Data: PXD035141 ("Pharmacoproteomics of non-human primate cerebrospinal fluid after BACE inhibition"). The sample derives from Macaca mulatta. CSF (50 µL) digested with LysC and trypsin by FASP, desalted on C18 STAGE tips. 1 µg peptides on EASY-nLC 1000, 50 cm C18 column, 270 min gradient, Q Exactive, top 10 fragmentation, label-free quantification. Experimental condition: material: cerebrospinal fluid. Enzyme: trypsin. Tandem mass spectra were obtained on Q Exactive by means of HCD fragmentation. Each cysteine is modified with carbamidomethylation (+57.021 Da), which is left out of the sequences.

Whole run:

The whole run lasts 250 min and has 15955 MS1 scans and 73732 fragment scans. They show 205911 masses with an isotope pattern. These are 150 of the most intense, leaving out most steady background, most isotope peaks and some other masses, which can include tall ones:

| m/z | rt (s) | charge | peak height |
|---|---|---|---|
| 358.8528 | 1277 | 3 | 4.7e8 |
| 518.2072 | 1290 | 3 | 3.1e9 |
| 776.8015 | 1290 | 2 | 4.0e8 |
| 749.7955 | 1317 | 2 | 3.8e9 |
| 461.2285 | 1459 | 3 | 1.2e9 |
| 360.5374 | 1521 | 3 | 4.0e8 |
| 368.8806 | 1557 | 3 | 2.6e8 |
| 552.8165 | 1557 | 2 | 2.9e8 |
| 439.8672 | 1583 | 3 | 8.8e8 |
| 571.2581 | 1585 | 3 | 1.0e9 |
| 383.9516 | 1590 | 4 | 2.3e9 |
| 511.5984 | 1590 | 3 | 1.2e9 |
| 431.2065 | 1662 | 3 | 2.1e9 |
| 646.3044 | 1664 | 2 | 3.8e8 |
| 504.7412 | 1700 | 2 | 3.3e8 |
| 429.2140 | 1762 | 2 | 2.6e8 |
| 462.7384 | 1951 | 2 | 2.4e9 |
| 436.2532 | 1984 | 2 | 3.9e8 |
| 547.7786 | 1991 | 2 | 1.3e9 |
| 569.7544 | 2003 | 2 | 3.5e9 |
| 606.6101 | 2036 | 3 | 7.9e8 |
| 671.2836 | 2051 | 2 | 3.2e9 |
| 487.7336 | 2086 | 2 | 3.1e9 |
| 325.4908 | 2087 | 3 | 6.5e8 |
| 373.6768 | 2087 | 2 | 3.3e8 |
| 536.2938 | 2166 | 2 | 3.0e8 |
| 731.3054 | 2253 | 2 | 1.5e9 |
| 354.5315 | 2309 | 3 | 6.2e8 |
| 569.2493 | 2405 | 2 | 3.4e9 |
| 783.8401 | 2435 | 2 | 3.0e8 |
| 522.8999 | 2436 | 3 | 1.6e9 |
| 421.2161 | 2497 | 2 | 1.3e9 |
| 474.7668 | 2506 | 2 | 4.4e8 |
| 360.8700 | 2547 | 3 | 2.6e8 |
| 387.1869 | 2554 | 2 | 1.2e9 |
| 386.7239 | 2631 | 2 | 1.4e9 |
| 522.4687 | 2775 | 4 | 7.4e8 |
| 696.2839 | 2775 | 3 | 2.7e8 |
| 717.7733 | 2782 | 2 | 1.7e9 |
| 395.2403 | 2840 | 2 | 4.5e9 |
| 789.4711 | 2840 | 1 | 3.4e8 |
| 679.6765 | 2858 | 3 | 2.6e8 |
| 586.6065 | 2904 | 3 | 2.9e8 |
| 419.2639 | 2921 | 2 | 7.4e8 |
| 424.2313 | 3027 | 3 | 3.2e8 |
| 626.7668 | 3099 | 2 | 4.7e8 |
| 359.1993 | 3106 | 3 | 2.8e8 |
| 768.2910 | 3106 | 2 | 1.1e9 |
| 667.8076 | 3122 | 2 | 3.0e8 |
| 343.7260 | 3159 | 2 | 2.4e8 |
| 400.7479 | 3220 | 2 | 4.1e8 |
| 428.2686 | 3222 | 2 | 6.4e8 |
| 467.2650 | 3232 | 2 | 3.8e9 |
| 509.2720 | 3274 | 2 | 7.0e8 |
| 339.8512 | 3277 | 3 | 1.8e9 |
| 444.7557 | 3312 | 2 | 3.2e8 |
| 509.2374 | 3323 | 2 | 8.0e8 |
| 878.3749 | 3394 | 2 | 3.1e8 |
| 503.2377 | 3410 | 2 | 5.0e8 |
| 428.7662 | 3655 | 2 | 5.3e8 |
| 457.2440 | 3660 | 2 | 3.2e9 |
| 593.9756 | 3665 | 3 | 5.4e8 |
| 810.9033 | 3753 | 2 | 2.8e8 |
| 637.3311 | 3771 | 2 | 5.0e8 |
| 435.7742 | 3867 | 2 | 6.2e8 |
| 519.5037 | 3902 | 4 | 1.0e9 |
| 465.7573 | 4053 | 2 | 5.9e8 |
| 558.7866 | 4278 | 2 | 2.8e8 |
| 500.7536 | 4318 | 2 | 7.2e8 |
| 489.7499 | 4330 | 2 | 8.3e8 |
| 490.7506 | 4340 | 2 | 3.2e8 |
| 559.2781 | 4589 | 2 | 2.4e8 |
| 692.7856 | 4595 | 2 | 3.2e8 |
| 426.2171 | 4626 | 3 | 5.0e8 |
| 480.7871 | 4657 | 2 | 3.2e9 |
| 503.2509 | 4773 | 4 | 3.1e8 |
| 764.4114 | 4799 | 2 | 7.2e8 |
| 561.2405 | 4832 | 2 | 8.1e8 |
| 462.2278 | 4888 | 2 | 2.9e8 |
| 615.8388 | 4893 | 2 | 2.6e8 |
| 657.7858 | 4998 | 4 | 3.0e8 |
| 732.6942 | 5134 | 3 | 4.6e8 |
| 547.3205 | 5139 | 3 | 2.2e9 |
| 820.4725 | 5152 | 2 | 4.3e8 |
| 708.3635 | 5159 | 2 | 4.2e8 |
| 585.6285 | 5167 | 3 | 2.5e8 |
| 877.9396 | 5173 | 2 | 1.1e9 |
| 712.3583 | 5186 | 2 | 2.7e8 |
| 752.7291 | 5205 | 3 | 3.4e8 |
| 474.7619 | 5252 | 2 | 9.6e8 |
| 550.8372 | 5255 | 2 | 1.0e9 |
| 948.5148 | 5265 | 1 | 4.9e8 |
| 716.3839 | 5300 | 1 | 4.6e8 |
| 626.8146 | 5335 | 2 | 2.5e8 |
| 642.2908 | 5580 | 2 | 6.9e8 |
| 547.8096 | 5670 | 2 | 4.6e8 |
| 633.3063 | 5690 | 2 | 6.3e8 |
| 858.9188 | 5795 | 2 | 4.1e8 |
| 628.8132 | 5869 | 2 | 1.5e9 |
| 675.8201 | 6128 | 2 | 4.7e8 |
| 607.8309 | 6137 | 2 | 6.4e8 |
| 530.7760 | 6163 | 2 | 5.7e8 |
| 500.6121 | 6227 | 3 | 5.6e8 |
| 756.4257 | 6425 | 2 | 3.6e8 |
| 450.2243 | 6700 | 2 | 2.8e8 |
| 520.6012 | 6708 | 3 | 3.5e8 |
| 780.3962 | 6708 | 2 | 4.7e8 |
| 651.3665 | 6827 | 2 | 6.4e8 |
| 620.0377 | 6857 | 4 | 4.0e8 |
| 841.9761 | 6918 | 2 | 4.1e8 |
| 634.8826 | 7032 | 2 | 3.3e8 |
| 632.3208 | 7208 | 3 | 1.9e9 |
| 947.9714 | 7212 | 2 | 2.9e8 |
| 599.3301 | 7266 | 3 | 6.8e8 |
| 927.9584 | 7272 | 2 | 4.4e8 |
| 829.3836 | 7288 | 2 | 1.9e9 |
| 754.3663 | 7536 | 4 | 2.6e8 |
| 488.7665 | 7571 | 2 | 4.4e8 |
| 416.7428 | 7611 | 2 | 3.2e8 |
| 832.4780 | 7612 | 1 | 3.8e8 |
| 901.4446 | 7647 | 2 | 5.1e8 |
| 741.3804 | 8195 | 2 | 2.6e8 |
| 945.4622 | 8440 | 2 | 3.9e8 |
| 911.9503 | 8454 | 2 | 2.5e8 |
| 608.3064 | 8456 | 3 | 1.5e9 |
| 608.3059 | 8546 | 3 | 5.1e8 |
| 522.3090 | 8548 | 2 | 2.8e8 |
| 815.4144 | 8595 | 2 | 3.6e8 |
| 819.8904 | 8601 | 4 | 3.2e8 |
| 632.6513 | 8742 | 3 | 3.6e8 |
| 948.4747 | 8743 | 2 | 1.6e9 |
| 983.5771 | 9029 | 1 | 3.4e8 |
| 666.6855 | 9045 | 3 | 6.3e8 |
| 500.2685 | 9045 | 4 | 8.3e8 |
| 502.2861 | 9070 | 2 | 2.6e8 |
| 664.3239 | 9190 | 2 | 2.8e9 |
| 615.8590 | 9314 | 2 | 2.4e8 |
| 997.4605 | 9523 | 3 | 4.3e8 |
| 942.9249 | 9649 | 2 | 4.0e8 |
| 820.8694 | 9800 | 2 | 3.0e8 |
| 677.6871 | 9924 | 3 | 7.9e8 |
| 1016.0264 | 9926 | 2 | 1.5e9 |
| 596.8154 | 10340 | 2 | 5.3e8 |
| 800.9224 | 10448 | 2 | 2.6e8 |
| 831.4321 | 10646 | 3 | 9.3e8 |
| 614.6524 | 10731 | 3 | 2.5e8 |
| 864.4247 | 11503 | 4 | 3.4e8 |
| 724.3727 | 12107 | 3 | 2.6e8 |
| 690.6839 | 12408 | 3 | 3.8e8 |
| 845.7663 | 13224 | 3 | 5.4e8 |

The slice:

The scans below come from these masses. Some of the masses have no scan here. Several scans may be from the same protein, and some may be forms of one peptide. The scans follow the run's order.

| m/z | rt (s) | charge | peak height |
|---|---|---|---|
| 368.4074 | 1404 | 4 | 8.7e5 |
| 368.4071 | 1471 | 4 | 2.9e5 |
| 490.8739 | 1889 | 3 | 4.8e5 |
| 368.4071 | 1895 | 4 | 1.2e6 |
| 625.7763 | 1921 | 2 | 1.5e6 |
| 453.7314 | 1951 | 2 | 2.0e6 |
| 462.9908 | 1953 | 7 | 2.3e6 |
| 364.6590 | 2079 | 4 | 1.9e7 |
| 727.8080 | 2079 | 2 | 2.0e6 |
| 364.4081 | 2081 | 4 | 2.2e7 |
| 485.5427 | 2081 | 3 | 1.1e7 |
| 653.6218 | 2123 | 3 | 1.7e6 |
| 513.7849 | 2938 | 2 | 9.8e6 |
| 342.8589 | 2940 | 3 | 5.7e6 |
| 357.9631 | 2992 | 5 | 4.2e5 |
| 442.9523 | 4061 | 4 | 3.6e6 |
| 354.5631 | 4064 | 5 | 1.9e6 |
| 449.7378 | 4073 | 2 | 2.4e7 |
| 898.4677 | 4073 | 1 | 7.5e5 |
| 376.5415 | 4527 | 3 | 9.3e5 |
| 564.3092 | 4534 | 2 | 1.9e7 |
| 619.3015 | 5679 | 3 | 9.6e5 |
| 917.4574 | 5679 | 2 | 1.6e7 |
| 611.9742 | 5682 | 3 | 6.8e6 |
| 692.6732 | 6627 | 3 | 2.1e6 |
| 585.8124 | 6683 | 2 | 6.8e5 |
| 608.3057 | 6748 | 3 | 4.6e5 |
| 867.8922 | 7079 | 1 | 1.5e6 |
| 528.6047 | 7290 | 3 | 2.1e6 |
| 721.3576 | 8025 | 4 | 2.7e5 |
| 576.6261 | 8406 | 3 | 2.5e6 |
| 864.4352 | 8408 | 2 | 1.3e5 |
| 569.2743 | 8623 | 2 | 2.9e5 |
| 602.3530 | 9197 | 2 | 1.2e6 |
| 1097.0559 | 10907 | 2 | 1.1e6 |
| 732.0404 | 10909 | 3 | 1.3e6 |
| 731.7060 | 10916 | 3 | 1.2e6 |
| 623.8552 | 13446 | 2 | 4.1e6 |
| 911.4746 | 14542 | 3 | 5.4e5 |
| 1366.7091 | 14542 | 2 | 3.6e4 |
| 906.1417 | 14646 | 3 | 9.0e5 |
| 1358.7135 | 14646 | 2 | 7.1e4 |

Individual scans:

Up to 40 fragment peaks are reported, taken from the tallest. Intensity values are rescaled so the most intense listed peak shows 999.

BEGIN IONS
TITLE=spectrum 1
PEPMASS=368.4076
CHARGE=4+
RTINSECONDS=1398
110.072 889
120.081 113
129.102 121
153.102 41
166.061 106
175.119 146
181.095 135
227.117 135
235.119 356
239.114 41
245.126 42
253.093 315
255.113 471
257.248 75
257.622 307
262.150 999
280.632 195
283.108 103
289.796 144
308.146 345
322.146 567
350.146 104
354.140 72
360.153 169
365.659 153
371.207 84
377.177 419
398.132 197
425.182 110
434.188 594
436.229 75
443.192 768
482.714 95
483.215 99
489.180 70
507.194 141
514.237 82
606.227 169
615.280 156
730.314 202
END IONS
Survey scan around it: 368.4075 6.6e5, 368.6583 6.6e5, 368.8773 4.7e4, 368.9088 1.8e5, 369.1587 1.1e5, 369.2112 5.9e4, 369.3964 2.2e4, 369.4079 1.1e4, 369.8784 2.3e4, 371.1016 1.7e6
Possible identities:
1. M[Oxidation]PFDPHDTHDSR (confidence 0.99)
From: Serpin domain-containing protein (EGK_18506, A0A5K1UMZ5)
Ion assignments: {"y2": 262.150, "immonium H": 110.072, "b4-CH4SO": 443.192, "y7^2+": 434.188, "y8^3+": 322.146, "y3": 377.177, "PH internal": 235.119, "y5^2+": 308.146, "HD internal": 253.093, "y4^2+": 257.622, "y6": 730.314, "y3-NH3": 360.153, "y5": 615.280, "y6^2+": 365.659, "y1": 175.119, "y7^3+": 289.796, "b4": 507.194, "b2-CH4SO": 181.095, "immonium F": 120.081, "y7-H2O^2+": 425.182, "DPH internal": 350.146, "y8^2+ iso1": 483.215, "y8^2+": 482.714, "y4": 514.237, "HDT internal": 354.140, "b4-H2O": 489.180, "y2-NH3": 245.126, "TH internal": 239.114}

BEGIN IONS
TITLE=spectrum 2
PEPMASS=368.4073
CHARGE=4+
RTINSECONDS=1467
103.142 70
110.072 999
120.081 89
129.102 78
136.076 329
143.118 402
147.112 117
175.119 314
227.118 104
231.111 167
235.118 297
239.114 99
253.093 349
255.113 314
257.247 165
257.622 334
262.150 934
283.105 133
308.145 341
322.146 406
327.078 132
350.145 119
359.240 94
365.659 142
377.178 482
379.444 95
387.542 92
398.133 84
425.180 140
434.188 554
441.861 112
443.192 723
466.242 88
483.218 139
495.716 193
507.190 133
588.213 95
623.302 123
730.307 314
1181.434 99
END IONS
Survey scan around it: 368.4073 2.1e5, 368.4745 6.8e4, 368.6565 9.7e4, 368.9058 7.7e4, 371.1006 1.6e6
The same precursor as scan 1. Shared peaks include scan 1's y2, y3, y4^2+, y5^2+, y6, y6^2+, y7^2+ and y8^3+.
Possible identities:
1. M[Oxidation]PFDPHDTHDSR (confidence 0.99)
From: Serpin domain-containing protein (EGK_18506, A0A5K1UMZ5)
Ion assignments: {"immonium H": 110.072, "y2": 262.150, "b4-CH4SO": 443.192, "y7^2+": 434.188, "y3": 377.178, "y8^3+": 322.146, "HD internal": 253.093, "y5^2+": 308.145, "y4^2+": 257.622, "y1": 175.119, "y6": 730.307, "PH internal": 235.118, "y6^2+": 365.659, "y7-H2O^2+": 425.180, "b4": 507.190, "DPH internal": 350.145, "y11^3+": 441.861, "TH internal": 239.114, "immonium F": 120.081}

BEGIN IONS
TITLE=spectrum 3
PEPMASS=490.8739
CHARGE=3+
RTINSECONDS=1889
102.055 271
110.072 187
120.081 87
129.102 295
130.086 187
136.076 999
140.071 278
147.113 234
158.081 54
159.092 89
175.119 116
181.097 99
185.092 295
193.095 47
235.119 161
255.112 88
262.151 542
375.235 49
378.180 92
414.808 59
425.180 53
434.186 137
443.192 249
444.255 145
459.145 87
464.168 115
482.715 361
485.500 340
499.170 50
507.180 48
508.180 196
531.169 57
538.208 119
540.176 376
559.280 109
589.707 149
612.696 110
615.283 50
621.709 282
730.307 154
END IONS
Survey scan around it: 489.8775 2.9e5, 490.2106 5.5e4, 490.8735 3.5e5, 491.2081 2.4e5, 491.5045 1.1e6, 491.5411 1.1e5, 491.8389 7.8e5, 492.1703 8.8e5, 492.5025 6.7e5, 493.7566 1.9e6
The same neutral mass as scan 2, at another charge, but 7 min later. Shared peaks include that scan's y1, y2, y6 and y7^2+.
Possible identities:
1. M[Oxidation]PFDPHDTHDSR (confidence 0.99)
From: Serpin domain-containing protein (EGK_18506, A0A5K1UMZ5)
Ion assignments: {"y2": 262.151, "y8^2+": 482.715, "b4-CH4SO": 443.192, "immonium H": 110.072, "y6": 730.307, "y7^2+": 434.186, "y1": 175.119, "b2-CH4SO": 181.097, "immonium F": 120.081, "y7-H2O^2+": 425.180, "y5": 615.283}

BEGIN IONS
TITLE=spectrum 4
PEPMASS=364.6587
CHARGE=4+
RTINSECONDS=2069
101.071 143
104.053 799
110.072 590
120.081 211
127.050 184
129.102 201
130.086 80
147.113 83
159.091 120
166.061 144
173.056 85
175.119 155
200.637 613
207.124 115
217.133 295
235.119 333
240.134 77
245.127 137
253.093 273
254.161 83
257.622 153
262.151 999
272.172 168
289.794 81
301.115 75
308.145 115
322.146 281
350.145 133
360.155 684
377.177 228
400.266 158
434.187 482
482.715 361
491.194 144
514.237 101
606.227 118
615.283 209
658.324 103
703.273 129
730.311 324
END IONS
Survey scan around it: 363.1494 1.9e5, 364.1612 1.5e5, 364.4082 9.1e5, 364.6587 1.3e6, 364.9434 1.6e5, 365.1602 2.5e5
Possible identities:
1. MPFDPHDTHDSR isolated at M+1 (confidence 0.99)
From: Serpin domain-containing protein (EGK_18506, A0A5K1UMZ5)
Ion assignments: {"y2": 262.151, "immonium M": 104.053, "b9^3+": 360.155, "immonium H": 110.072, "y7^2+": 434.187, "y8^2+": 482.715, "PH internal": 235.119, "y6": 730.311, "y8^3+": 322.146, "HD internal": 253.093, "y3": 377.177, "immonium F": 120.081, "y5": 615.283, "y1": 175.119, "y4^2+": 257.622, "b4": 491.194, "y2-NH3": 245.127, "DPH internal": 350.145, "y5^2+": 308.145, "PH-CO internal": 207.124, "y4": 514.237, "y7^3+": 289.794}

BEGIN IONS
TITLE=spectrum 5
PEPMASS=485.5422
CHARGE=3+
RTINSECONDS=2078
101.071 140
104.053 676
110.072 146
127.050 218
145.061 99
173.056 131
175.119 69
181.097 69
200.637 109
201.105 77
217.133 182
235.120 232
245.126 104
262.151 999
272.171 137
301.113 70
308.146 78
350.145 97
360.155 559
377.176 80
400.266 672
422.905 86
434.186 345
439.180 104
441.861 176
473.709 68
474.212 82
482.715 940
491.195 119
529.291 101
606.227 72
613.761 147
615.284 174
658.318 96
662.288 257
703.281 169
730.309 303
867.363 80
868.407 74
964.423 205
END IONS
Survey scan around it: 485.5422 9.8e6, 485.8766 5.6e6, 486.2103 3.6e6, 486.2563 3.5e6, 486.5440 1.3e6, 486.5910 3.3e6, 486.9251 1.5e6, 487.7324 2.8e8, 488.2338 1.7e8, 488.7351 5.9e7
Relative to scan 3, this peptide measures about 16.00 Da lighter. The peaks in common include scan 3's y1, y2, y5, y6, y7^2+ and y8^2+.
Possible identities:
1. MPFDPHDTHDSR (confidence 0.99)
From: Serpin domain-containing protein (EGK_18506, A0A5K1UMZ5)
Ion assignments: {"y2": 262.151, "y8^2+": 482.715, "immonium M": 104.053, "y3-NH3": 360.155, "y7^2+": 434.186, "y6": 730.309, "y11^2+": 662.288, "PH internal": 235.120, "y8": 964.423, "y11^3+": 441.861, "y5": 615.284, "PHDTHD internal": 703.281, "y10^2+": 613.761, "immonium H": 110.072, "b4": 491.195, "y2-NH3": 245.126, "DPH internal": 350.145, "y7": 867.363, "y3": 377.176, "y5^2+": 308.146, "a2": 201.105, "y1": 175.119, "y8-H2O^2+": 473.709}

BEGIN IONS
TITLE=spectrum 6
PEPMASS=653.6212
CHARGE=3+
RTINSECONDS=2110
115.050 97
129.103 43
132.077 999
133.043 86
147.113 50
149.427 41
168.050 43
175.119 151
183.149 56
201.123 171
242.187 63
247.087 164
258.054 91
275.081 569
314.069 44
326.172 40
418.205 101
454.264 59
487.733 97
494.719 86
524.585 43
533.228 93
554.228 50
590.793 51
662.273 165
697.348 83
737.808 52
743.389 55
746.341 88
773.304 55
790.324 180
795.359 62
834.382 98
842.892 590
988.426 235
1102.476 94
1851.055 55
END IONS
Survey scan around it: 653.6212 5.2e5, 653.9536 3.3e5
Possible identities:
1. NCPLDKENPTQEDQDR (confidence 0.99)
From: Serpin domain-containing protein (EGK_18506, A0A5K1UMZ5)
Ion assignments: {"y14^2+": 842.892, "b2": 275.081, "y8": 988.426, "y6": 790.324, "y5": 662.273, "a2": 247.087, "y1": 175.119, "y3": 418.205, "y14-NH3^2+": 834.382, "y9": 1102.476, "y4": 533.228, "b2-NH3": 258.054, "immonium C(cam)": 133.043, "y8^2+": 494.719, "PLDKEN internal": 697.348, "PLDK internal": 454.264, "y6-NH3": 773.304, "PLD internal": 326.172}

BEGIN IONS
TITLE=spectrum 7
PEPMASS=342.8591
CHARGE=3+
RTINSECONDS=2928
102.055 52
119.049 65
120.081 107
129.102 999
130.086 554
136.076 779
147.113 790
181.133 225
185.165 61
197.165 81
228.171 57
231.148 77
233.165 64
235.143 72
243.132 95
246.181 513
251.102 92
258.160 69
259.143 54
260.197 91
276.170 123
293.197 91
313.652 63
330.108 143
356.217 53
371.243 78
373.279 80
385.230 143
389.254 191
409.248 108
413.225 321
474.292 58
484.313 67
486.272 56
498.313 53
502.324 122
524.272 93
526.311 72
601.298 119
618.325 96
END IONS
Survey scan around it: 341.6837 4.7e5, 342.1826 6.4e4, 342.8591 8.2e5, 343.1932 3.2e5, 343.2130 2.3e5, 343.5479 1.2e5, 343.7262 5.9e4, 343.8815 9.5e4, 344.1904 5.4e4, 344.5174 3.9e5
Possible identities:
1. KFINDYVK (confidence 0.99)
From: Serpin domain-containing protein (EGK_18506, A0A5K1UMZ5)
Ion assignments: {"y1-H2O": 129.102, "y1": 147.113, "immonium Y": 136.076, "y1-NH3": 130.086, "y2": 246.181, "b3": 389.254, "b2": 276.170, "b5-NH3": 601.298, "y3": 409.248, "immonium F": 120.081, "b5": 618.325, "y4": 524.272, "b3-H2O": 371.243, "b2-H2O": 258.160, "y2-H2O": 228.171, "b4-NH3": 486.272, "b2-NH3": 259.143}

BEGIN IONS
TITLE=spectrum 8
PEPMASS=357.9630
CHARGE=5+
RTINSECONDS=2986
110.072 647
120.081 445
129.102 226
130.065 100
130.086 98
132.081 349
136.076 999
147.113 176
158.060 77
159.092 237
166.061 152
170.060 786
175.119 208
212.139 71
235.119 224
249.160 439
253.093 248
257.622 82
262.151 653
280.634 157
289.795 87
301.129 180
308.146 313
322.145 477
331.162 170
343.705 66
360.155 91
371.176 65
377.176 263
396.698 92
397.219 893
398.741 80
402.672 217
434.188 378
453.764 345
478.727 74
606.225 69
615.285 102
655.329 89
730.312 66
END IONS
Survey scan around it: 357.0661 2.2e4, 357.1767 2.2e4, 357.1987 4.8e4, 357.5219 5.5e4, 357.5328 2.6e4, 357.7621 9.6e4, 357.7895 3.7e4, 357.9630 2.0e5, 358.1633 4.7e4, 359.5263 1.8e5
Possible identities:
1. WKM[Oxidation]PFDPHDTHDSR isolated at M+1 (confidence 0.75)
2. WKMP[Oxidation]FDPHDTHDSR isolated at M+1 (confidence 0.10)
3. WKMPFDP[Oxidation]HDTHDSR isolated at M+1 (confidence 0.10)
From: Serpin domain-containing protein (EGK_18506, A0A5K1UMZ5)
Ion assignments, assuming the first: {"y2": 262.151, "immonium H": 110.072, "y8^3+": 322.145, "immonium F": 120.081, "y7^2+": 434.188, "y5^2+": 308.146, "y3": 377.176, "HD internal": 253.093, "immonium W": 159.092, "PH internal": 235.119, "b6-NH3^2+": 402.672, "y1": 175.119, "y5": 615.285, "y3-NH3": 360.155, "y7^3+": 289.795, "y4^2+": 257.622, "y6": 730.312}

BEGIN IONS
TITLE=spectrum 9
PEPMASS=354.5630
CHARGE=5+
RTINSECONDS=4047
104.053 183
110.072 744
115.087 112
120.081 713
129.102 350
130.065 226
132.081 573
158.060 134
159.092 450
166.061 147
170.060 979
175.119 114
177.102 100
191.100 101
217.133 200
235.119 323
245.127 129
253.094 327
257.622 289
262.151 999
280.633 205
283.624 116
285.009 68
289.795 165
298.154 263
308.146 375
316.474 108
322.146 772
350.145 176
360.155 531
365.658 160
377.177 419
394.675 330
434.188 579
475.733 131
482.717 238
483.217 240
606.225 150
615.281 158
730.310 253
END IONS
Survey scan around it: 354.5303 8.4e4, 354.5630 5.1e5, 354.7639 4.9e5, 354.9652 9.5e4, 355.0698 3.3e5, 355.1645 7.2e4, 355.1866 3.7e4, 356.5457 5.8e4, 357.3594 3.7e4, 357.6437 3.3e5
Relative to scan 5, this peptide measures about 314.17 Da heavier. Shared peaks include that scan's y1, y2, y3, y5, y5^2+, y6, y7^2+ and y8^2+.
Possible identities:
1. WKMPFDPHDTHDSR (confidence 0.99)
From: Serpin domain-containing protein (EGK_18506, A0A5K1UMZ5)
Ion assignments: {"y2": 262.151, "y8^3+": 322.146, "immonium H": 110.072, "immonium F": 120.081, "y7^2+": 434.188, "y3-NH3": 360.155, "immonium W": 159.092, "y3": 377.177, "y5^2+": 308.146, "b6-NH3^2+": 394.675, "HD internal": 253.094, "PH internal": 235.119, "y4^2+": 257.622, "b2-NH3": 298.154, "y6": 730.310, "y8^2+ iso1": 483.217, "y8^2+": 482.717, "immonium M": 104.053, "DPH internal": 350.145, "y7^3+": 289.795, "y6^2+": 365.658, "y5": 615.281, "y2-NH3": 245.127, "y1": 175.119}

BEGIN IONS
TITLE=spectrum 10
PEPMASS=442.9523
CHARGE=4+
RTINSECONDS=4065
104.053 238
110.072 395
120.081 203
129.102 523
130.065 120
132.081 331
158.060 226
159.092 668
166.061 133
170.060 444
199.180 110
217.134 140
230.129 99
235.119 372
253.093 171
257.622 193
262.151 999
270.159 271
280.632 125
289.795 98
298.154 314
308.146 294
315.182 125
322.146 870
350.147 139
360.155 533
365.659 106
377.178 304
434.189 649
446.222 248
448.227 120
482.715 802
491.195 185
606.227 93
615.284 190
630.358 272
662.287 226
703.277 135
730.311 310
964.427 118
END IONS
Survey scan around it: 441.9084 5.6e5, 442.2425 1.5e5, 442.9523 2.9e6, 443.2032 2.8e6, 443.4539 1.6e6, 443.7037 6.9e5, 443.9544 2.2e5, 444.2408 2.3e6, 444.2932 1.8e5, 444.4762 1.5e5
Same neutral mass as scan 9, in a different charge state and at about the same time. Shared peaks include scan 9's y5, y5^2+, y6, y6^2+, y7^2+, y7^3+, y8^2+ and y8^3+.
Possible identities:
1. WKMPFDPHDTHDSR (confidence 0.99)
From: Serpin domain-containing protein (EGK_18506, A0A5K1UMZ5)
Ion assignments: {"y2": 262.151, "y8^3+": 322.146, "y8^2+": 482.715, "immonium W": 159.092, "y7^2+": 434.189, "y3-NH3": 360.155, "immonium H": 110.072, "PH internal": 235.119, "b2-NH3": 298.154, "y6": 730.311, "y3": 377.178, "y5^2+": 308.146, "b3": 446.222, "immonium M": 104.053, "y11^2+": 662.287, "immonium F": 120.081, "y4^2+": 257.622, "y5": 615.284, "MPFD internal": 491.195, "HD internal": 253.093, "DPH internal": 350.147, "PHDTHD internal": 703.277, "b2": 315.182, "y8": 964.427, "y6^2+": 365.659, "y7^3+": 289.795}

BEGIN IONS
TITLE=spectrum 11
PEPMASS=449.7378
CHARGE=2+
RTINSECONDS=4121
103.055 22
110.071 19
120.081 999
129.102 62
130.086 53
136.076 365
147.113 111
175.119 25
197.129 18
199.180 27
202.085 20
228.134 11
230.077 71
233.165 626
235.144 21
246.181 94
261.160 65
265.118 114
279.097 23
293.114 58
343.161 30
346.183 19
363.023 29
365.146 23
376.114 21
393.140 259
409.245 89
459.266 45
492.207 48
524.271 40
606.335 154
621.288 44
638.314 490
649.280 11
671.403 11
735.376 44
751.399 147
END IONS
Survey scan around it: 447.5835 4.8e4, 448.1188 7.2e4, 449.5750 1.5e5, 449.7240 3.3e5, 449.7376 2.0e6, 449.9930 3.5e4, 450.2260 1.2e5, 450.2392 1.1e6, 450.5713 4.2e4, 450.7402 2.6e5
Relative to scan 7, this peptide measures about 128.09 Da lighter. The peaks in common include that scan's y1, y2, y3 and y4. Moved by the same mass: that scan's b3 to 261.160 (b2 here).
Possible identities:
1. FINDYVK (confidence 0.99)
From: Serpin domain-containing protein (EGK_18506, A0A5K1UMZ5)
Ion assignments: {"immonium F": 120.081, "a2": 233.165, "y5": 638.314, "immonium Y": 136.076, "NDY internal": 393.140, "y6": 751.399, "y1": 147.113, "y2": 246.181, "y3": 409.245, "ND internal": 230.077, "b2": 261.160, "y1-H2O": 129.102, "y1-NH3": 130.086, "NDYV internal": 492.207, "y5-NH3": 621.288, "y4": 524.271, "IND internal": 343.161, "DY internal": 279.097, "IN internal": 228.134}

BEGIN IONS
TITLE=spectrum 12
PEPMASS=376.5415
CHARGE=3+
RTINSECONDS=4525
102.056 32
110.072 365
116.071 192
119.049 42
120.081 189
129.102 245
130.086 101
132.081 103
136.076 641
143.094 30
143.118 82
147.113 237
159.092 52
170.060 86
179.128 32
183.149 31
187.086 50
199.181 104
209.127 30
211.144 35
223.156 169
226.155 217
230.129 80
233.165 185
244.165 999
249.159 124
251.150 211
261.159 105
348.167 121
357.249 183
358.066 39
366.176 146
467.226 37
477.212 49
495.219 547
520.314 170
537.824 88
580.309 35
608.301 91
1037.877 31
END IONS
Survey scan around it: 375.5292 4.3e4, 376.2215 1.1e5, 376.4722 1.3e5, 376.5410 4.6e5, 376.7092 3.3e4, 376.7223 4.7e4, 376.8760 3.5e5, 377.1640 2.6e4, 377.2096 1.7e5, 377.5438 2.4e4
Possible identities:
1. HIDELYLPK (confidence 0.99)
From: Serpin domain-containing protein (EGK_18506, A0A5K1UMZ5)
Ion assignments: {"y2": 244.165, "immonium Y": 136.076, "b4": 495.219, "immonium H": 110.072, "y1-H2O": 129.102, "y1": 147.113, "y2-H2O": 226.155, "b2": 251.150, "y3": 357.249, "y4": 520.314, "a2": 223.156, "b3": 366.176, "b3-H2O": 348.167, "y1-NH3": 130.086, "b5": 608.301, "b4-H2O": 477.212, "a4": 467.226, "a5": 580.309, "LP internal": 211.144, "y3^2+": 179.128, "immonium E": 102.056, "LP-CO internal": 183.149}

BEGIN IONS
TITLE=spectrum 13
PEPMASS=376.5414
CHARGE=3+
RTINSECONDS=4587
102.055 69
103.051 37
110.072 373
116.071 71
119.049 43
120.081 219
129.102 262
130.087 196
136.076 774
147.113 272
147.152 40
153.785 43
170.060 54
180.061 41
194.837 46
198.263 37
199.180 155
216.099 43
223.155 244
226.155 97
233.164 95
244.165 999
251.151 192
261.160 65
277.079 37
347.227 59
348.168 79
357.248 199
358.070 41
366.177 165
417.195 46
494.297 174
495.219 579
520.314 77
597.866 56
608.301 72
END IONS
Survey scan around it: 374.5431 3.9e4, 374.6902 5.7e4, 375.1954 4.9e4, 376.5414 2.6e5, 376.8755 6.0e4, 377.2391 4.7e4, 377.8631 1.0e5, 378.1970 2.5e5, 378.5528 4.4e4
Same precursor as scan 12. Recurring here: scan 12's b2, b3, b4, b5, y1, y2, y3 and y4.
Possible identities:
1. HIDELYLPK (confidence 0.99)
From: Serpin domain-containing protein (EGK_18506, A0A5K1UMZ5)
Ion assignments: {"y2": 244.165, "immonium Y": 136.076, "b4": 495.219, "immonium H": 110.072, "y1": 147.113, "y1-H2O": 129.102, "a2": 223.155, "y3": 357.248, "y1-NH3": 130.087, "b2": 251.151, "b3": 366.177, "y2-H2O": 226.155, "b3-H2O": 348.168, "y4": 520.314, "b5": 608.301, "immonium E": 102.055}

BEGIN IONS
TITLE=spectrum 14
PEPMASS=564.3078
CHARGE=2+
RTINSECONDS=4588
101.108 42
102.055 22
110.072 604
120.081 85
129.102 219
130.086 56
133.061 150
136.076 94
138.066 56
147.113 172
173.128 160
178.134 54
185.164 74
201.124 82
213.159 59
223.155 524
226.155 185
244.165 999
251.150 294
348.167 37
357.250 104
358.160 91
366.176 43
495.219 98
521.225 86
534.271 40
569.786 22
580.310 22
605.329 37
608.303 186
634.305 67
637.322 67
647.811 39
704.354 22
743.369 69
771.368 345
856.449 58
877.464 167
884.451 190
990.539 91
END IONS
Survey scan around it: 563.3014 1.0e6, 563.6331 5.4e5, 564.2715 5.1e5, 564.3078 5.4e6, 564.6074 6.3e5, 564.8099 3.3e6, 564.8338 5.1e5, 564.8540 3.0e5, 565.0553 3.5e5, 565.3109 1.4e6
The same neutral mass as scan 13, at another charge and at about the same time. The peaks in common include that scan's b2, b3, b4, b5, y1, y2 and y3.
Possible identities:
1. HIDELYLPK (confidence 0.99)
From: Serpin domain-containing protein (EGK_18506, A0A5K1UMZ5)
Ion assignments: {"y2": 244.165, "immonium H": 110.072, "a2": 223.155, "b6": 771.368, "b2": 251.150, "y1-H2O": 129.102, "b7": 884.451, "b5": 608.303, "y2-H2O": 226.155, "y1": 147.113, "y7": 877.464, "y3": 357.250, "b4": 495.219, "immonium Y": 136.076, "IDE internal": 358.160, "DELY internal": 521.225, "a6": 743.369, "y1-NH3": 130.086, "b3": 366.176, "immonium K": 101.108, "b3-H2O": 348.167, "a5": 580.310, "immonium E": 102.055}

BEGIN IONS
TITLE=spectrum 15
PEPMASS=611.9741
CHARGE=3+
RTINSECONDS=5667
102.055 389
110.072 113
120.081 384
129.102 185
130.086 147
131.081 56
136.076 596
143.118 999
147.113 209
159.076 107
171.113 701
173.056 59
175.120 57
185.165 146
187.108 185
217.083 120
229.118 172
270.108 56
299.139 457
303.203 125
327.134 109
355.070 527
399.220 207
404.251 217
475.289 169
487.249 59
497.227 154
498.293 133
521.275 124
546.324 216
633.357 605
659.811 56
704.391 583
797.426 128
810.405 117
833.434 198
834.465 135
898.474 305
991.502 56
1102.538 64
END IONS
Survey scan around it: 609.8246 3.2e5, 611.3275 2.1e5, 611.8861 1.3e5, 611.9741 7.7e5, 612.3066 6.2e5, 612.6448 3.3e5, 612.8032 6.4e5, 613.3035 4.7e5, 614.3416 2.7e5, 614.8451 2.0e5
Possible identities:
1. AVLDVSEEGTEASAATGVK (confidence 0.99)
From: Serpin domain-containing protein (EGK_18506, A0A5K1UMZ5)
Ion assignments: {"a2": 143.118, "b2": 171.113, "y7": 633.357, "y8": 704.391, "immonium E": 102.055, "y4": 404.251, "y6": 546.324, "y1": 147.113, "b4": 399.220, "y9": 833.434, "y1-H2O": 129.102, "VS internal": 187.108, "LD internal": 229.118, "y5": 475.289, "y1-NH3": 130.086, "b5": 498.293, "y3": 303.203, "SE internal": 217.083, "GT internal": 159.076, "y12-H2O": 1102.538, "y11-H2O^2+": 487.249, "GT-CO internal": 131.081, "y14-H2O^2+": 659.811, "y11": 991.502}

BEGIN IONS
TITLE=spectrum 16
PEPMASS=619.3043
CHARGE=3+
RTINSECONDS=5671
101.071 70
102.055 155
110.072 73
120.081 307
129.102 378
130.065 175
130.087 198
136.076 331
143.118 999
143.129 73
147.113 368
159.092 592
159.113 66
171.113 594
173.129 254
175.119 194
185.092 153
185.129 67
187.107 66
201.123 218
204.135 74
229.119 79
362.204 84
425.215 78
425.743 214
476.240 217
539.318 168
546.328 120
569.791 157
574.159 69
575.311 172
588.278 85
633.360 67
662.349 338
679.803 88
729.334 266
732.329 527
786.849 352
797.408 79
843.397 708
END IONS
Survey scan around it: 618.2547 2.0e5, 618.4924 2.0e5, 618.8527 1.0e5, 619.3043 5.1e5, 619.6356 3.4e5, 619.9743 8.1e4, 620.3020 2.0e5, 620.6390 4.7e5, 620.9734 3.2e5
Possible identities:
1. AVLDVSEEGTEASAATGVK + a sodium ion in place of a proton (+21.982 Da) (site open) (confidence 0.40)
From: Serpin domain-containing protein (EGK_18506, A0A5K1UMZ5), if the peptide is right
Ion assignments: {"a2": 143.118, "y17^2+": 843.397, "b2": 171.113, "y1-H2O": 129.102, "y1": 147.113, "y16^2+": 786.849, "y15^2+": 729.334, "LD-CO internal": 201.123, "y1-NH3": 130.087, "immonium E": 102.055, "y6": 546.328, "y14^2+": 679.803, "LD internal": 229.119, "y7": 633.360, "VS internal": 187.107, "VS-CO internal": 159.113}

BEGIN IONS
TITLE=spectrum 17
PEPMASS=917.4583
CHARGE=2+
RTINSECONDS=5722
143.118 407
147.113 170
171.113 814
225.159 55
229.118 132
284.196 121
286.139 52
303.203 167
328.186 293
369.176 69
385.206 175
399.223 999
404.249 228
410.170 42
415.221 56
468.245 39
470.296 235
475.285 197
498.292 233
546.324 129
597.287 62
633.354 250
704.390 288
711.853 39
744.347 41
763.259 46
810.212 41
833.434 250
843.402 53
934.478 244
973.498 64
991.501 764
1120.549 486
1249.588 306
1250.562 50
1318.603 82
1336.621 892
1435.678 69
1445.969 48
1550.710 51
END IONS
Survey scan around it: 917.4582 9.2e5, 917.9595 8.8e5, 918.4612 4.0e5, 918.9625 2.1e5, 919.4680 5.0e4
The same neutral mass as scan 15, in a different charge state. Shared peaks include that scan's y3, y4, y5, y6, y7, y8, y9 and y11.
Possible identities:
1. AVLDVSEEGTEASAATGVK (confidence 0.99)
From: Serpin domain-containing protein (EGK_18506, A0A5K1UMZ5)
Ion assignments: {"b4": 399.223, "y14": 1336.621, "b2": 171.113, "y11": 991.501, "y12": 1120.549, "a2": 143.118, "y13": 1249.588, "VLD internal": 328.186, "y8": 704.390, "y9": 833.434, "y7": 633.354, "y10": 934.478, "a5": 470.296, "b5": 498.292, "y4": 404.249, "y5": 475.285, "y1": 147.113, "y3": 303.203, "LD internal": 229.118, "y6": 546.324, "b3": 284.196, "y14-H2O": 1318.603, "y15": 1435.678, "y11-H2O": 973.498, "LDVS internal": 415.221, "b8": 843.402, "y16": 1550.710}

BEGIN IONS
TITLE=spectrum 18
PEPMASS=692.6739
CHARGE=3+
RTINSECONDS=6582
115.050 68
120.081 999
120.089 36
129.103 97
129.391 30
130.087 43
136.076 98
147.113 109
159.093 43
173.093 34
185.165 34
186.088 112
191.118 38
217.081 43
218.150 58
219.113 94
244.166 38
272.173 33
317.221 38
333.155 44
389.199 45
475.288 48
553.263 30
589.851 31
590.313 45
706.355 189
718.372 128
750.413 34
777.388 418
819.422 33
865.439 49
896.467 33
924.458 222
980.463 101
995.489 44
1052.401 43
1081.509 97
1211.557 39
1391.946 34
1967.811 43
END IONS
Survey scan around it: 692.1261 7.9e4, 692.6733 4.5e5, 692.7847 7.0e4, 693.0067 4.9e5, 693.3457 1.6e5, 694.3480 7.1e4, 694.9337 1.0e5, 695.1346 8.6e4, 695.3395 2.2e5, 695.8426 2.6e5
Possible identities:
1. RLYGSEAFATDFQDSAVAK (confidence 0.99)
From: Serpin domain-containing protein (EGK_18506, A0A5K1UMZ5)
Ion assignments: {"immonium F": 120.081, "b7": 777.388, "b8": 924.458, "b6": 706.355, "y7": 718.372, "y1": 147.113, "y9": 980.463, "immonium Y": 136.076, "y10": 1081.509, "y1-H2O": 129.103, "AF internal": 219.113, "y2": 218.150, "y8": 865.439, "y5": 475.288, "b7^2+": 389.199, "y6": 590.313, "b9": 995.489, "y1-NH3": 130.087, "SE internal": 217.081, "b11": 1211.557, "y3": 317.221, "AF-CO internal": 191.118, "AT internal": 173.093, "a8": 896.467}

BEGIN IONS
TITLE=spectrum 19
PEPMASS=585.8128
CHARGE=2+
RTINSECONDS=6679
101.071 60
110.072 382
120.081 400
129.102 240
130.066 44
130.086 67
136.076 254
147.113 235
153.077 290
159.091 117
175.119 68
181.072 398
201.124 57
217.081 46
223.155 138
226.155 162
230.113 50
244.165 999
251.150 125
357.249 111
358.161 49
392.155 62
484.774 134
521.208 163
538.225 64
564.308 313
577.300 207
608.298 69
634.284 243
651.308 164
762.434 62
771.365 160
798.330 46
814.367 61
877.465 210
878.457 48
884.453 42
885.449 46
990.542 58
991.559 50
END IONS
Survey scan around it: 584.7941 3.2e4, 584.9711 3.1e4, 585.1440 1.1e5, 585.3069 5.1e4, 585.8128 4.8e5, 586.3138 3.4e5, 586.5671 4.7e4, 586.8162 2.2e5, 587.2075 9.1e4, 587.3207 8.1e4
Relative to scan 12, this peptide measures about 43.01 Da heavier. Recurring here: scan 12's y1, y2 and y3. Moved by the same mass: scan 12's b4 to 538.225, b5 to 651.308.
Possible identities:
1. [Carbamyl]-HIDELYLPK (confidence 0.90)
From: Serpin domain-containing protein (EGK_18506, A0A5K1UMZ5)
Ion assignments: {"y2": 244.165, "b1": 181.072, "immonium H": 110.072, "a1": 153.077, "immonium Y": 136.076, "y1-H2O": 129.102, "y1": 147.113, "y7": 877.465, "parent-NH3^2+": 577.300, "b5": 651.308, "y2-H2O": 226.155, "y3": 357.249, "y1-NH3": 130.086, "b4": 538.225, "y6": 762.434, "b6": 814.367, "y8": 990.542, "IDE internal": 358.161}

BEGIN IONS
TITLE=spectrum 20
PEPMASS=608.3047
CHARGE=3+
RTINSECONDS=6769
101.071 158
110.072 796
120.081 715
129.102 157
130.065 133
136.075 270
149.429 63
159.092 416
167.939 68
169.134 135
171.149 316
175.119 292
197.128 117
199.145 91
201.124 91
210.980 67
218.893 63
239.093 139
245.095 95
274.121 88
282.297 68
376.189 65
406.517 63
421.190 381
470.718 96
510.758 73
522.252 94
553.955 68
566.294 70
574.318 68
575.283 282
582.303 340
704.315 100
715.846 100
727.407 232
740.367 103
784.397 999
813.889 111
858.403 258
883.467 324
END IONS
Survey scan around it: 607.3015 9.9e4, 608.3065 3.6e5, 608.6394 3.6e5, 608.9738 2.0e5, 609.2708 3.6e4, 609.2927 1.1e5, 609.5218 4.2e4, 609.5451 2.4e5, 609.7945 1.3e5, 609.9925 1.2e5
Possible identities:
1. VPM[Oxidation]MSLQHVTTPYFR (confidence 0.85)
2. VPMM[Oxidation]SLQHVTTPYFR (confidence 0.15)
From: Serpin domain-containing protein (EGK_18506, A0A5K1UMZ5)
Ion assignments, assuming the first: {"y6": 784.397, "immonium H": 110.072, "immonium F": 120.081, "y4": 582.303, "y7": 883.467, "y1": 175.119, "y14^3+": 575.283, "immonium Y": 136.075, "immonium Q": 101.071, "a2": 169.134, "b2": 197.128, "y13^2+": 813.889, "y12^2+": 740.367, "b8^2+": 470.718, "PM[Oxidation] internal": 245.095, "SL internal": 201.124, "y8^2+": 510.758}

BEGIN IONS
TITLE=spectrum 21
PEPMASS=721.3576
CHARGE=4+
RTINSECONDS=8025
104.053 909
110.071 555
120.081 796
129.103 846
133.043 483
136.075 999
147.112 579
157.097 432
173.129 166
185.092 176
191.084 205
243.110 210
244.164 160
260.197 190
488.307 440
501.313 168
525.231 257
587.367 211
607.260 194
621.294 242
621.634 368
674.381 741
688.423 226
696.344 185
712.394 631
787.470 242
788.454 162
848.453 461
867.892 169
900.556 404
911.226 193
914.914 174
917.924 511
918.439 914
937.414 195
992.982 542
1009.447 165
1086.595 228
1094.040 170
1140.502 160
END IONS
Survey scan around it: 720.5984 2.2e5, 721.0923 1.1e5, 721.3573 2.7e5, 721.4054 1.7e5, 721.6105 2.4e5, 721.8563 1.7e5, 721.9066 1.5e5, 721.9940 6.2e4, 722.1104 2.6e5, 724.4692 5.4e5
Possible identities:
1. MSLQHVTTPYFRDEELSCTVVELK (confidence 0.90)
From: Serpin domain-containing protein (EGK_18506, A0A5K1UMZ5)
Ion assignments: {"immonium Y": 136.075, "immonium M": 104.053, "y1-H2O": 129.103, "immonium F": 120.081, "y1": 147.112, "immonium H": 110.071, "y16^2+": 992.982, "b15^2+": 917.924, "immonium C(cam)": 133.043, "y7": 848.453, "y4": 488.307, "y6": 688.423, "a2": 191.084, "y2": 260.197, "b6": 696.344, "y18^2+": 1094.040}

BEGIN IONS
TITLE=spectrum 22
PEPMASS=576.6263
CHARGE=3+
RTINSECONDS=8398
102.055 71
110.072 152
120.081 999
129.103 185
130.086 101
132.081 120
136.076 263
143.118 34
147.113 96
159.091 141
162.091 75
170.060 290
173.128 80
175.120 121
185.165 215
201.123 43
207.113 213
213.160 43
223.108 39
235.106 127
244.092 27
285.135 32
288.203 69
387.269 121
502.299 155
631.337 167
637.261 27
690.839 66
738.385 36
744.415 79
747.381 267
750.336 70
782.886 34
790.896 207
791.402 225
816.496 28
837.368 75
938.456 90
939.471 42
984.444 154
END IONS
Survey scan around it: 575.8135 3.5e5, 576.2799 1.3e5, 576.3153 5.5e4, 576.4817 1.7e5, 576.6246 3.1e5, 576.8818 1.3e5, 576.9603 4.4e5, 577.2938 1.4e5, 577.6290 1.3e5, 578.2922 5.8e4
Possible identities:
1. FSLSRDYDLEDVLR (confidence 0.99)
From: Serpin domain-containing protein (EGK_18506, A0A5K1UMZ5)
Ion assignments: {"immonium F": 120.081, "y12^2+": 747.381, "immonium Y": 136.076, "y13^2+ iso1": 791.402, "VL-CO internal": 185.165, "a2": 207.113, "y13^2+": 790.896, "y5": 631.337, "y4": 502.299, "b8": 984.444, "b2": 235.106, "y3": 387.269, "y1": 175.120, "SL-CO internal": 173.128, "y6": 744.415, "immonium E": 102.055, "y2": 288.203, "y11^2+": 690.839, "SL internal": 201.123, "VL internal": 213.160, "y12-H2O^2+": 738.385}

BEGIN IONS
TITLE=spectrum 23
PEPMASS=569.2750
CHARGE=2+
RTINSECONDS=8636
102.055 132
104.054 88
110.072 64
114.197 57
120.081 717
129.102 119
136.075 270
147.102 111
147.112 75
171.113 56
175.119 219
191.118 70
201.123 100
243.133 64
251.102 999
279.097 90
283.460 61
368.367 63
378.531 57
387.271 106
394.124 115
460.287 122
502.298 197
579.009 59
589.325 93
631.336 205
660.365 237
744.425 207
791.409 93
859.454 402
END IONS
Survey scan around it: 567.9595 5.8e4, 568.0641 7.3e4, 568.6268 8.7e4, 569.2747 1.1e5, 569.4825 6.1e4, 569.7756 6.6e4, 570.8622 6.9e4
Relative to scan 22, the neutral mass is about 590.32 Da lighter. Recurring here: that scan's y1, y3, y4, y5 and y6. Moved by the same mass: that scan's b8 to 394.124 (b3 here).
Possible identities:
1. DYDLEDVLR (confidence 0.99)
From: Serpin domain-containing protein (EGK_18506, A0A5K1UMZ5)
Ion assignments: {"a2": 251.102, "y7": 859.454, "immonium Y": 136.075, "y1": 175.119, "y6": 744.425, "y5": 631.336, "y4": 502.298, "immonium E": 102.055, "b3": 394.124, "y3": 387.271, "b2": 279.097, "LE internal": 243.133}

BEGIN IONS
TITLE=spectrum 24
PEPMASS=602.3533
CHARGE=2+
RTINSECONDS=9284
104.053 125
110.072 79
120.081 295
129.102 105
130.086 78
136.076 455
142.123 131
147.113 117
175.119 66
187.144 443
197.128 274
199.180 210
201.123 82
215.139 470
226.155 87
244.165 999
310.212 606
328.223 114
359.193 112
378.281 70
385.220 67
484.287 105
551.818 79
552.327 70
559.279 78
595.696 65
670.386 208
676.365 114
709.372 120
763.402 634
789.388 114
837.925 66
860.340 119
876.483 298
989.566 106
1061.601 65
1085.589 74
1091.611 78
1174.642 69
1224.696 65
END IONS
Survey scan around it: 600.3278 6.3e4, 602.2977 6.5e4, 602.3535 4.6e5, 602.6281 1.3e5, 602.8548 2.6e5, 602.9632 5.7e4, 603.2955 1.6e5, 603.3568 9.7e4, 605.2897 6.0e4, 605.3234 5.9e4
Possible identities:
1. ITLLSAFVDPK (confidence 0.99)
From: Serpin domain-containing protein (EGK_18506, A0A5K1UMZ5)
Ion assignments: {"y2": 244.165, "y7": 763.402, "b3-H2O": 310.212, "b2": 215.139, "a2": 187.144, "y8": 876.483, "immonium F": 120.081, "b2-H2O": 197.128, "y1": 147.113, "b3": 328.223, "y6": 676.365, "y3": 359.193, "y9": 989.566, "y1-H2O": 129.102, "y2-H2O": 226.155, "LS internal": 201.123, "y1-NH3": 130.086}

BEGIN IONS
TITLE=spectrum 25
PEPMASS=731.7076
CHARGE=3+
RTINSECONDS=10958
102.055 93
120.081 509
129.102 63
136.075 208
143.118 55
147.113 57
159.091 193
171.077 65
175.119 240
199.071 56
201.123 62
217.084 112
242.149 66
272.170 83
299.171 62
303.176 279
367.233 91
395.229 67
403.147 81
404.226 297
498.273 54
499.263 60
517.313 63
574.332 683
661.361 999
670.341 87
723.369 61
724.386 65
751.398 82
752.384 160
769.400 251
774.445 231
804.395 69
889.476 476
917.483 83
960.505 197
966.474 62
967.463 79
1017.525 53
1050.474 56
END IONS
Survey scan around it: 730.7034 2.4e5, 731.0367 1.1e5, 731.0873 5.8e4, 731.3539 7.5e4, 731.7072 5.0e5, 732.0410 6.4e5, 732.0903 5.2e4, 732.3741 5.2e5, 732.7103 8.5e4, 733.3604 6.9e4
Possible identities:
1. QLGIEEVFTSEADLSGITGAR (confidence 0.99)
From: Serpin domain-containing protein (EGK_18506, A0A5K1UMZ5)
Ion assignments: {"y7": 661.361, "y6": 574.332, "immonium F": 120.081, "y9": 889.476, "y4": 404.226, "y3": 303.176, "b7": 769.400, "y1": 175.119, "y8": 774.445, "y10": 960.505, "b7-NH3": 752.384, "SE internal": 217.084, "immonium E": 102.055, "b6": 670.341, "b7-H2O": 751.398, "SEAD internal": 403.147, "y19-H2O^2+": 967.463, "b4-NH3": 395.229, "b2": 242.149, "y5": 517.313, "LS internal": 201.123, "b3": 299.171, "SE-H2O internal": 199.071, "b9": 1017.525}

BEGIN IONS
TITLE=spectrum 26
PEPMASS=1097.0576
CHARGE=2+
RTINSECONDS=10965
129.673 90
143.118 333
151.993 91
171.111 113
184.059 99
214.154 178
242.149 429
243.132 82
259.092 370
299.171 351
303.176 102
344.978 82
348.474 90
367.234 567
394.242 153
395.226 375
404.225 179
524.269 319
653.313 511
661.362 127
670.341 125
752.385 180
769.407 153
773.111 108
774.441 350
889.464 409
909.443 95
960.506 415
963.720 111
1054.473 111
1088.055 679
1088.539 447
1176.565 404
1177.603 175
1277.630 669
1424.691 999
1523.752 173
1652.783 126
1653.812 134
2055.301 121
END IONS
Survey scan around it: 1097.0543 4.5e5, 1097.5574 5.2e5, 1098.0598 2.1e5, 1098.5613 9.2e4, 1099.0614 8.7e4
The same neutral mass as scan 25, in a different charge state and at about the same time. Shared peaks include scan 25's b6, b7, y3, y4, y7, y8, y9 and y10.
Possible identities:
1. QLGIEEVFTSEADLSGITGAR (confidence 0.99)
From: Serpin domain-containing protein (EGK_18506, A0A5K1UMZ5)
Ion assignments: {"y14": 1424.691, "parent-H2O^2+": 1088.055, "y13": 1277.630, "b6-NH3": 653.313, "parent-NH3^2+": 1088.539, "b2": 242.149, "y10": 960.506, "y9": 889.464, "y12": 1176.565, "b4-NH3": 395.226, "EE internal": 259.092, "b3": 299.171, "y8": 774.441, "LG-CO internal": 143.118, "b5-NH3": 524.269, "b7-NH3": 752.385, "y4": 404.225, "a2": 214.154, "y15": 1523.752, "b7": 769.407, "b4-H2O": 394.242, "y7": 661.362, "y16": 1652.783, "b6": 670.341, "LG internal": 171.111, "y3": 303.176, "IE internal": 243.132}

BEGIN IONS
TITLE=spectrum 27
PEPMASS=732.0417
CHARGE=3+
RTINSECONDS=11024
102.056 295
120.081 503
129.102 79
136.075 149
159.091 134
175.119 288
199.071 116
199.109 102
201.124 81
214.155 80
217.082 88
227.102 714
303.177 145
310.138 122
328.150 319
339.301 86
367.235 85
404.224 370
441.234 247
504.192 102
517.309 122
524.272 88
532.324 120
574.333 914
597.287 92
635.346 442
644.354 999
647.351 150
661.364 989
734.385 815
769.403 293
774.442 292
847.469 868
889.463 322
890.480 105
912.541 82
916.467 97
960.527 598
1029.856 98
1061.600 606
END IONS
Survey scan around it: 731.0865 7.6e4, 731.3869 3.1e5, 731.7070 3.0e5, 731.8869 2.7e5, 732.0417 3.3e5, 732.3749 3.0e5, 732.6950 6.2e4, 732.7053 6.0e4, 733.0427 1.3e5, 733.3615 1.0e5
Possible identities:
1. QLGIEEVFTSEADLSGITGAR isolated at M+1 (confidence 0.99)
From: Serpin domain-containing protein (EGK_18506, A0A5K1UMZ5)
Ion assignments: {"y7": 661.364, "y6": 574.333, "y10": 960.527, "immonium F": 120.081, "y4": 404.224, "y9": 889.463, "immonium E": 102.056, "b7": 769.403, "y8": 774.442, "y1": 175.119, "y3": 303.177, "y5": 517.309, "SE-H2O internal": 199.071, "b8": 916.467, "SE internal": 217.082, "b5-NH3": 524.272, "LS internal": 201.124, "a2": 214.155}

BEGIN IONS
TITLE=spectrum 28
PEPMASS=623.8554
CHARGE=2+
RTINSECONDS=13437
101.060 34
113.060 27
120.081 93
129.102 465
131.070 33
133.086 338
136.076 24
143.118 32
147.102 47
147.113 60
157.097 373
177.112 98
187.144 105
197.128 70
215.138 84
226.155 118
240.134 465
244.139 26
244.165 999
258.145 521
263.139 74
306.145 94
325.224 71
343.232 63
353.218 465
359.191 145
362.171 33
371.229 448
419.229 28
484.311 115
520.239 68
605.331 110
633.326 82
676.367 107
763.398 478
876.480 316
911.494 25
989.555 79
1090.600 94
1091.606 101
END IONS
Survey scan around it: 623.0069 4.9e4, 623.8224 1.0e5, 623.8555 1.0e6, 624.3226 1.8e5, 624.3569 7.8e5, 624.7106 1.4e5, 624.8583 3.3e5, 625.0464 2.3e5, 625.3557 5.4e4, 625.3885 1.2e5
Against scan 24, this peptide measures about 43.00 Da heavier. Recurring here: that scan's y1, y2, y3, y6, y7, y8 and y9. Shifted by that mass: that scan's b2 to 258.145, b3 to 371.229.
Possible identities:
1. [Carbamyl]-ITLLSAFVDPK (confidence 0.90)
From: Serpin domain-containing protein (EGK_18506, A0A5K1UMZ5)
Ion assignments: {"y2": 244.165, "b2": 258.145, "y7": 763.398, "a1": 129.102, "b2-H2O": 240.134, "b3-H2O": 353.218, "b3": 371.229, "b1": 157.097, "y8": 876.480, "y3": 359.191, "y2-H2O": 226.155, "b4": 484.311, "y5": 605.331, "y6": 676.367, "TL-CO internal": 187.144, "y10 iso1": 1091.606, "SAF internal": 306.145, "y10": 1090.600, "immonium F": 120.081, "TL internal": 215.138, "y9": 989.555, "TL-H2O internal": 197.128, "a3": 343.232, "y1": 147.113, "FVD internal": 362.171, "LSAF internal": 419.229}

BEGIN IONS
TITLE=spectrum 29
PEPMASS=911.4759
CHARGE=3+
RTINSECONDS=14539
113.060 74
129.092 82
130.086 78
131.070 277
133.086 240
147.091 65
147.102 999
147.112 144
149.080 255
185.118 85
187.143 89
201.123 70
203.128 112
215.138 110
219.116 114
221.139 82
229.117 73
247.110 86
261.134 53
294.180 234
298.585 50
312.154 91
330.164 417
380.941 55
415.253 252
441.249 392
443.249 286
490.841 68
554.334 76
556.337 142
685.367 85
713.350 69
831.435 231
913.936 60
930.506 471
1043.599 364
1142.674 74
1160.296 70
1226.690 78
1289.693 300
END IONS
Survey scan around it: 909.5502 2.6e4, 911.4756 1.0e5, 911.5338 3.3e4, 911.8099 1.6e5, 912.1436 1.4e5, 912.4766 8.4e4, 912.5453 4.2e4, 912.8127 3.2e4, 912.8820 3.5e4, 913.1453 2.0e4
Possible identities:
1. ITDLIEDLDSQTVM[Oxidation]VLVNYIFFK (confidence 0.99)
From: Serpin domain-containing protein (EGK_18506, A0A5K1UMZ5)
Ion assignments: {"y7": 930.506, "b3": 330.164, "y3": 441.249, "y8": 1043.599, "y10": 1289.693, "b4": 443.249, "a4": 415.253, "y2": 294.180, "y6": 831.435, "y1": 147.112, "b5": 556.337, "VM[Oxidation]-CO internal": 219.116, "b2": 215.138, "b3-H2O": 312.154, "a2": 187.143, "VM[Oxidation] internal": 247.110, "b6": 685.367, "y1-NH3": 130.086, "y4": 554.334, "DL internal": 229.117, "TV internal": 201.123}

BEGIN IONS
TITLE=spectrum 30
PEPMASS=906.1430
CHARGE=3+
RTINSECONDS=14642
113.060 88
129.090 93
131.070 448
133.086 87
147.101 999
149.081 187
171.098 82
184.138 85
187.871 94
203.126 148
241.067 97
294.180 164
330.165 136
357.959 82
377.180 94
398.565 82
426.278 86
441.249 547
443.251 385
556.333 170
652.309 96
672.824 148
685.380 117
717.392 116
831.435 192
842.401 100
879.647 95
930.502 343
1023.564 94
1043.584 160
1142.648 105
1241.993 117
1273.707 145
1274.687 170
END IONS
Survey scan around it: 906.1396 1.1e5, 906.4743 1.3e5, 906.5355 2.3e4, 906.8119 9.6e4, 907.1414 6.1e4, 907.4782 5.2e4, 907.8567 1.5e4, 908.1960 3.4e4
Relative to scan 29, the neutral mass is about 16.00 Da lighter. The peaks in common include scan 29's b4, b5, b6, y2, y3, y6, y7 and y8. Moved by the same mass: scan 29's y10 to 1273.707.
Possible identities:
1. ITDLIEDLDSQTVMVLVNYIFFK (confidence 0.99)
From: Serpin domain-containing protein (EGK_18506, A0A5K1UMZ5)
Ion assignments: {"y3": 441.249, "b4": 443.251, "y7": 930.502, "y6": 831.435, "b5": 556.333, "y2": 294.180, "y8": 1043.584, "y10": 1273.707, "b3": 330.165, "b6": 685.380, "y5": 717.392, "y9": 1142.648, "VNY internal": 377.180}

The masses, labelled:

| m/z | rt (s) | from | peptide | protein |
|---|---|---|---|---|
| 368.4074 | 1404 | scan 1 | M[Oxidation]PFDPHDTHDSR | Serpin domain-containing protein (A0A5K1UMZ5) |
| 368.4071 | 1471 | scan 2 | M[Oxidation]PFDPHDTHDSR | Serpin domain-containing protein (A0A5K1UMZ5) |
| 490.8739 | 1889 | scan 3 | M[Oxidation]PFDPHDTHDSR | Serpin domain-containing protein (A0A5K1UMZ5) |
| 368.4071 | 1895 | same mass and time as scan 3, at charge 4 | M[Oxidation]PFDPHDTHDSR | Serpin domain-containing protein (A0A5K1UMZ5) |
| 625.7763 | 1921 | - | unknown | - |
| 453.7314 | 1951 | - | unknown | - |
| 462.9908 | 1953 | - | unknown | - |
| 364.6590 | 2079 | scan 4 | MPFDPHDTHDSR isolated at M+1 | Serpin domain-containing protein (A0A5K1UMZ5) |
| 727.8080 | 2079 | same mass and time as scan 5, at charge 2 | MPFDPHDTHDSR | Serpin domain-containing protein (A0A5K1UMZ5) |
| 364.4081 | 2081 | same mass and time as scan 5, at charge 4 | MPFDPHDTHDSR | Serpin domain-containing protein (A0A5K1UMZ5) |
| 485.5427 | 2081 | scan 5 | MPFDPHDTHDSR | Serpin domain-containing protein (A0A5K1UMZ5) |
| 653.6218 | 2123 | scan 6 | NCPLDKENPTQEDQDR | Serpin domain-containing protein (A0A5K1UMZ5) |
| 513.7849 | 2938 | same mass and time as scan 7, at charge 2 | KFINDYVK | Serpin domain-containing protein (A0A5K1UMZ5) |
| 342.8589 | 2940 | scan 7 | KFINDYVK | Serpin domain-containing protein (A0A5K1UMZ5) |
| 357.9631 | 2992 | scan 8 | WKM[Oxidation]PFDPHDTHDSR isolated at M+1 (site uncertain) | Serpin domain-containing protein (A0A5K1UMZ5) |
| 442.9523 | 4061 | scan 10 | WKMPFDPHDTHDSR | Serpin domain-containing protein (A0A5K1UMZ5) |
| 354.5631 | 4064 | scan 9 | WKMPFDPHDTHDSR | Serpin domain-containing protein (A0A5K1UMZ5) |
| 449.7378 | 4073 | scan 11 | FINDYVK | Serpin domain-containing protein (A0A5K1UMZ5) |
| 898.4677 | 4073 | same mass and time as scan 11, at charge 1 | FINDYVK | Serpin domain-containing protein (A0A5K1UMZ5) |
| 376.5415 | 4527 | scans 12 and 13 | HIDELYLPK | Serpin domain-containing protein (A0A5K1UMZ5) |
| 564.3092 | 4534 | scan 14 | HIDELYLPK | Serpin domain-containing protein (A0A5K1UMZ5) |
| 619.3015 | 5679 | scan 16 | AVLDVSEEGTEASAATGVK with a sodium ion in place of a proton (+21.982 Da); the site is not settled (only a guess) | Serpin domain-containing protein (A0A5K1UMZ5), if the peptide is right |
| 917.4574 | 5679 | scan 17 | AVLDVSEEGTEASAATGVK | Serpin domain-containing protein (A0A5K1UMZ5) |
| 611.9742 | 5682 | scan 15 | AVLDVSEEGTEASAATGVK | Serpin domain-containing protein (A0A5K1UMZ5) |
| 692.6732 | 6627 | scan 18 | RLYGSEAFATDFQDSAVAK | Serpin domain-containing protein (A0A5K1UMZ5) |
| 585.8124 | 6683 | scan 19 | [Carbamyl]-HIDELYLPK | Serpin domain-containing protein (A0A5K1UMZ5) |
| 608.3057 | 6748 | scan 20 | VPM[Oxidation]MSLQHVTTPYFR (site uncertain) | Serpin domain-containing protein (A0A5K1UMZ5) |
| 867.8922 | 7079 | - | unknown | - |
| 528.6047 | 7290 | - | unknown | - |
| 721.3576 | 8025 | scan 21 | MSLQHVTTPYFRDEELSCTVVELK | Serpin domain-containing protein (A0A5K1UMZ5) |
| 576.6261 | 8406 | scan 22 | FSLSRDYDLEDVLR | Serpin domain-containing protein (A0A5K1UMZ5) |
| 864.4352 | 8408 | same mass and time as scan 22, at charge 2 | FSLSRDYDLEDVLR | Serpin domain-containing protein (A0A5K1UMZ5) |
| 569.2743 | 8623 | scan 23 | DYDLEDVLR | Serpin domain-containing protein (A0A5K1UMZ5) |
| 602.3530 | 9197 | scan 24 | ITLLSAFVDPK | Serpin domain-containing protein (A0A5K1UMZ5) |
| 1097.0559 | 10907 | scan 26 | QLGIEEVFTSEADLSGITGAR | Serpin domain-containing protein (A0A5K1UMZ5) |
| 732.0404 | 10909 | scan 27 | QLGIEEVFTSEADLSGITGAR isolated at M+1 | Serpin domain-containing protein (A0A5K1UMZ5) |
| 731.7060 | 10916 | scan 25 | QLGIEEVFTSEADLSGITGAR | Serpin domain-containing protein (A0A5K1UMZ5) |
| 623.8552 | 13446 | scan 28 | [Carbamyl]-ITLLSAFVDPK | Serpin domain-containing protein (A0A5K1UMZ5) |
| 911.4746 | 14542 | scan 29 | ITDLIEDLDSQTVM[Oxidation]VLVNYIFFK | Serpin domain-containing protein (A0A5K1UMZ5) |
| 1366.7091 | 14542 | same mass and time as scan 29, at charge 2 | ITDLIEDLDSQTVM[Oxidation]VLVNYIFFK | Serpin domain-containing protein (A0A5K1UMZ5) |
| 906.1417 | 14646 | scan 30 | ITDLIEDLDSQTVMVLVNYIFFK | Serpin domain-containing protein (A0A5K1UMZ5) |
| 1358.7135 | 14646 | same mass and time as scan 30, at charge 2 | ITDLIEDLDSQTVMVLVNYIFFK | Serpin domain-containing protein (A0A5K1UMZ5) |

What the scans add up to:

- Scans 1, 2, 3, 4, 5, 6, 7, 8, 9, 10, 11, 12, 13, 14, 15, 17, 18, 19, 20, 21, 22, 23, 24, 25, 26, 27, 28, 29 and 30: 15 peptides of Serpin domain-containing protein (EGK_18506, A0A5K1UMZ5). These scans cover residues 51-66, 184-210, 217-239, 242-255, 266-292, 332-375 and 386-415 of its 448 residues. Scan 16 may belong here too.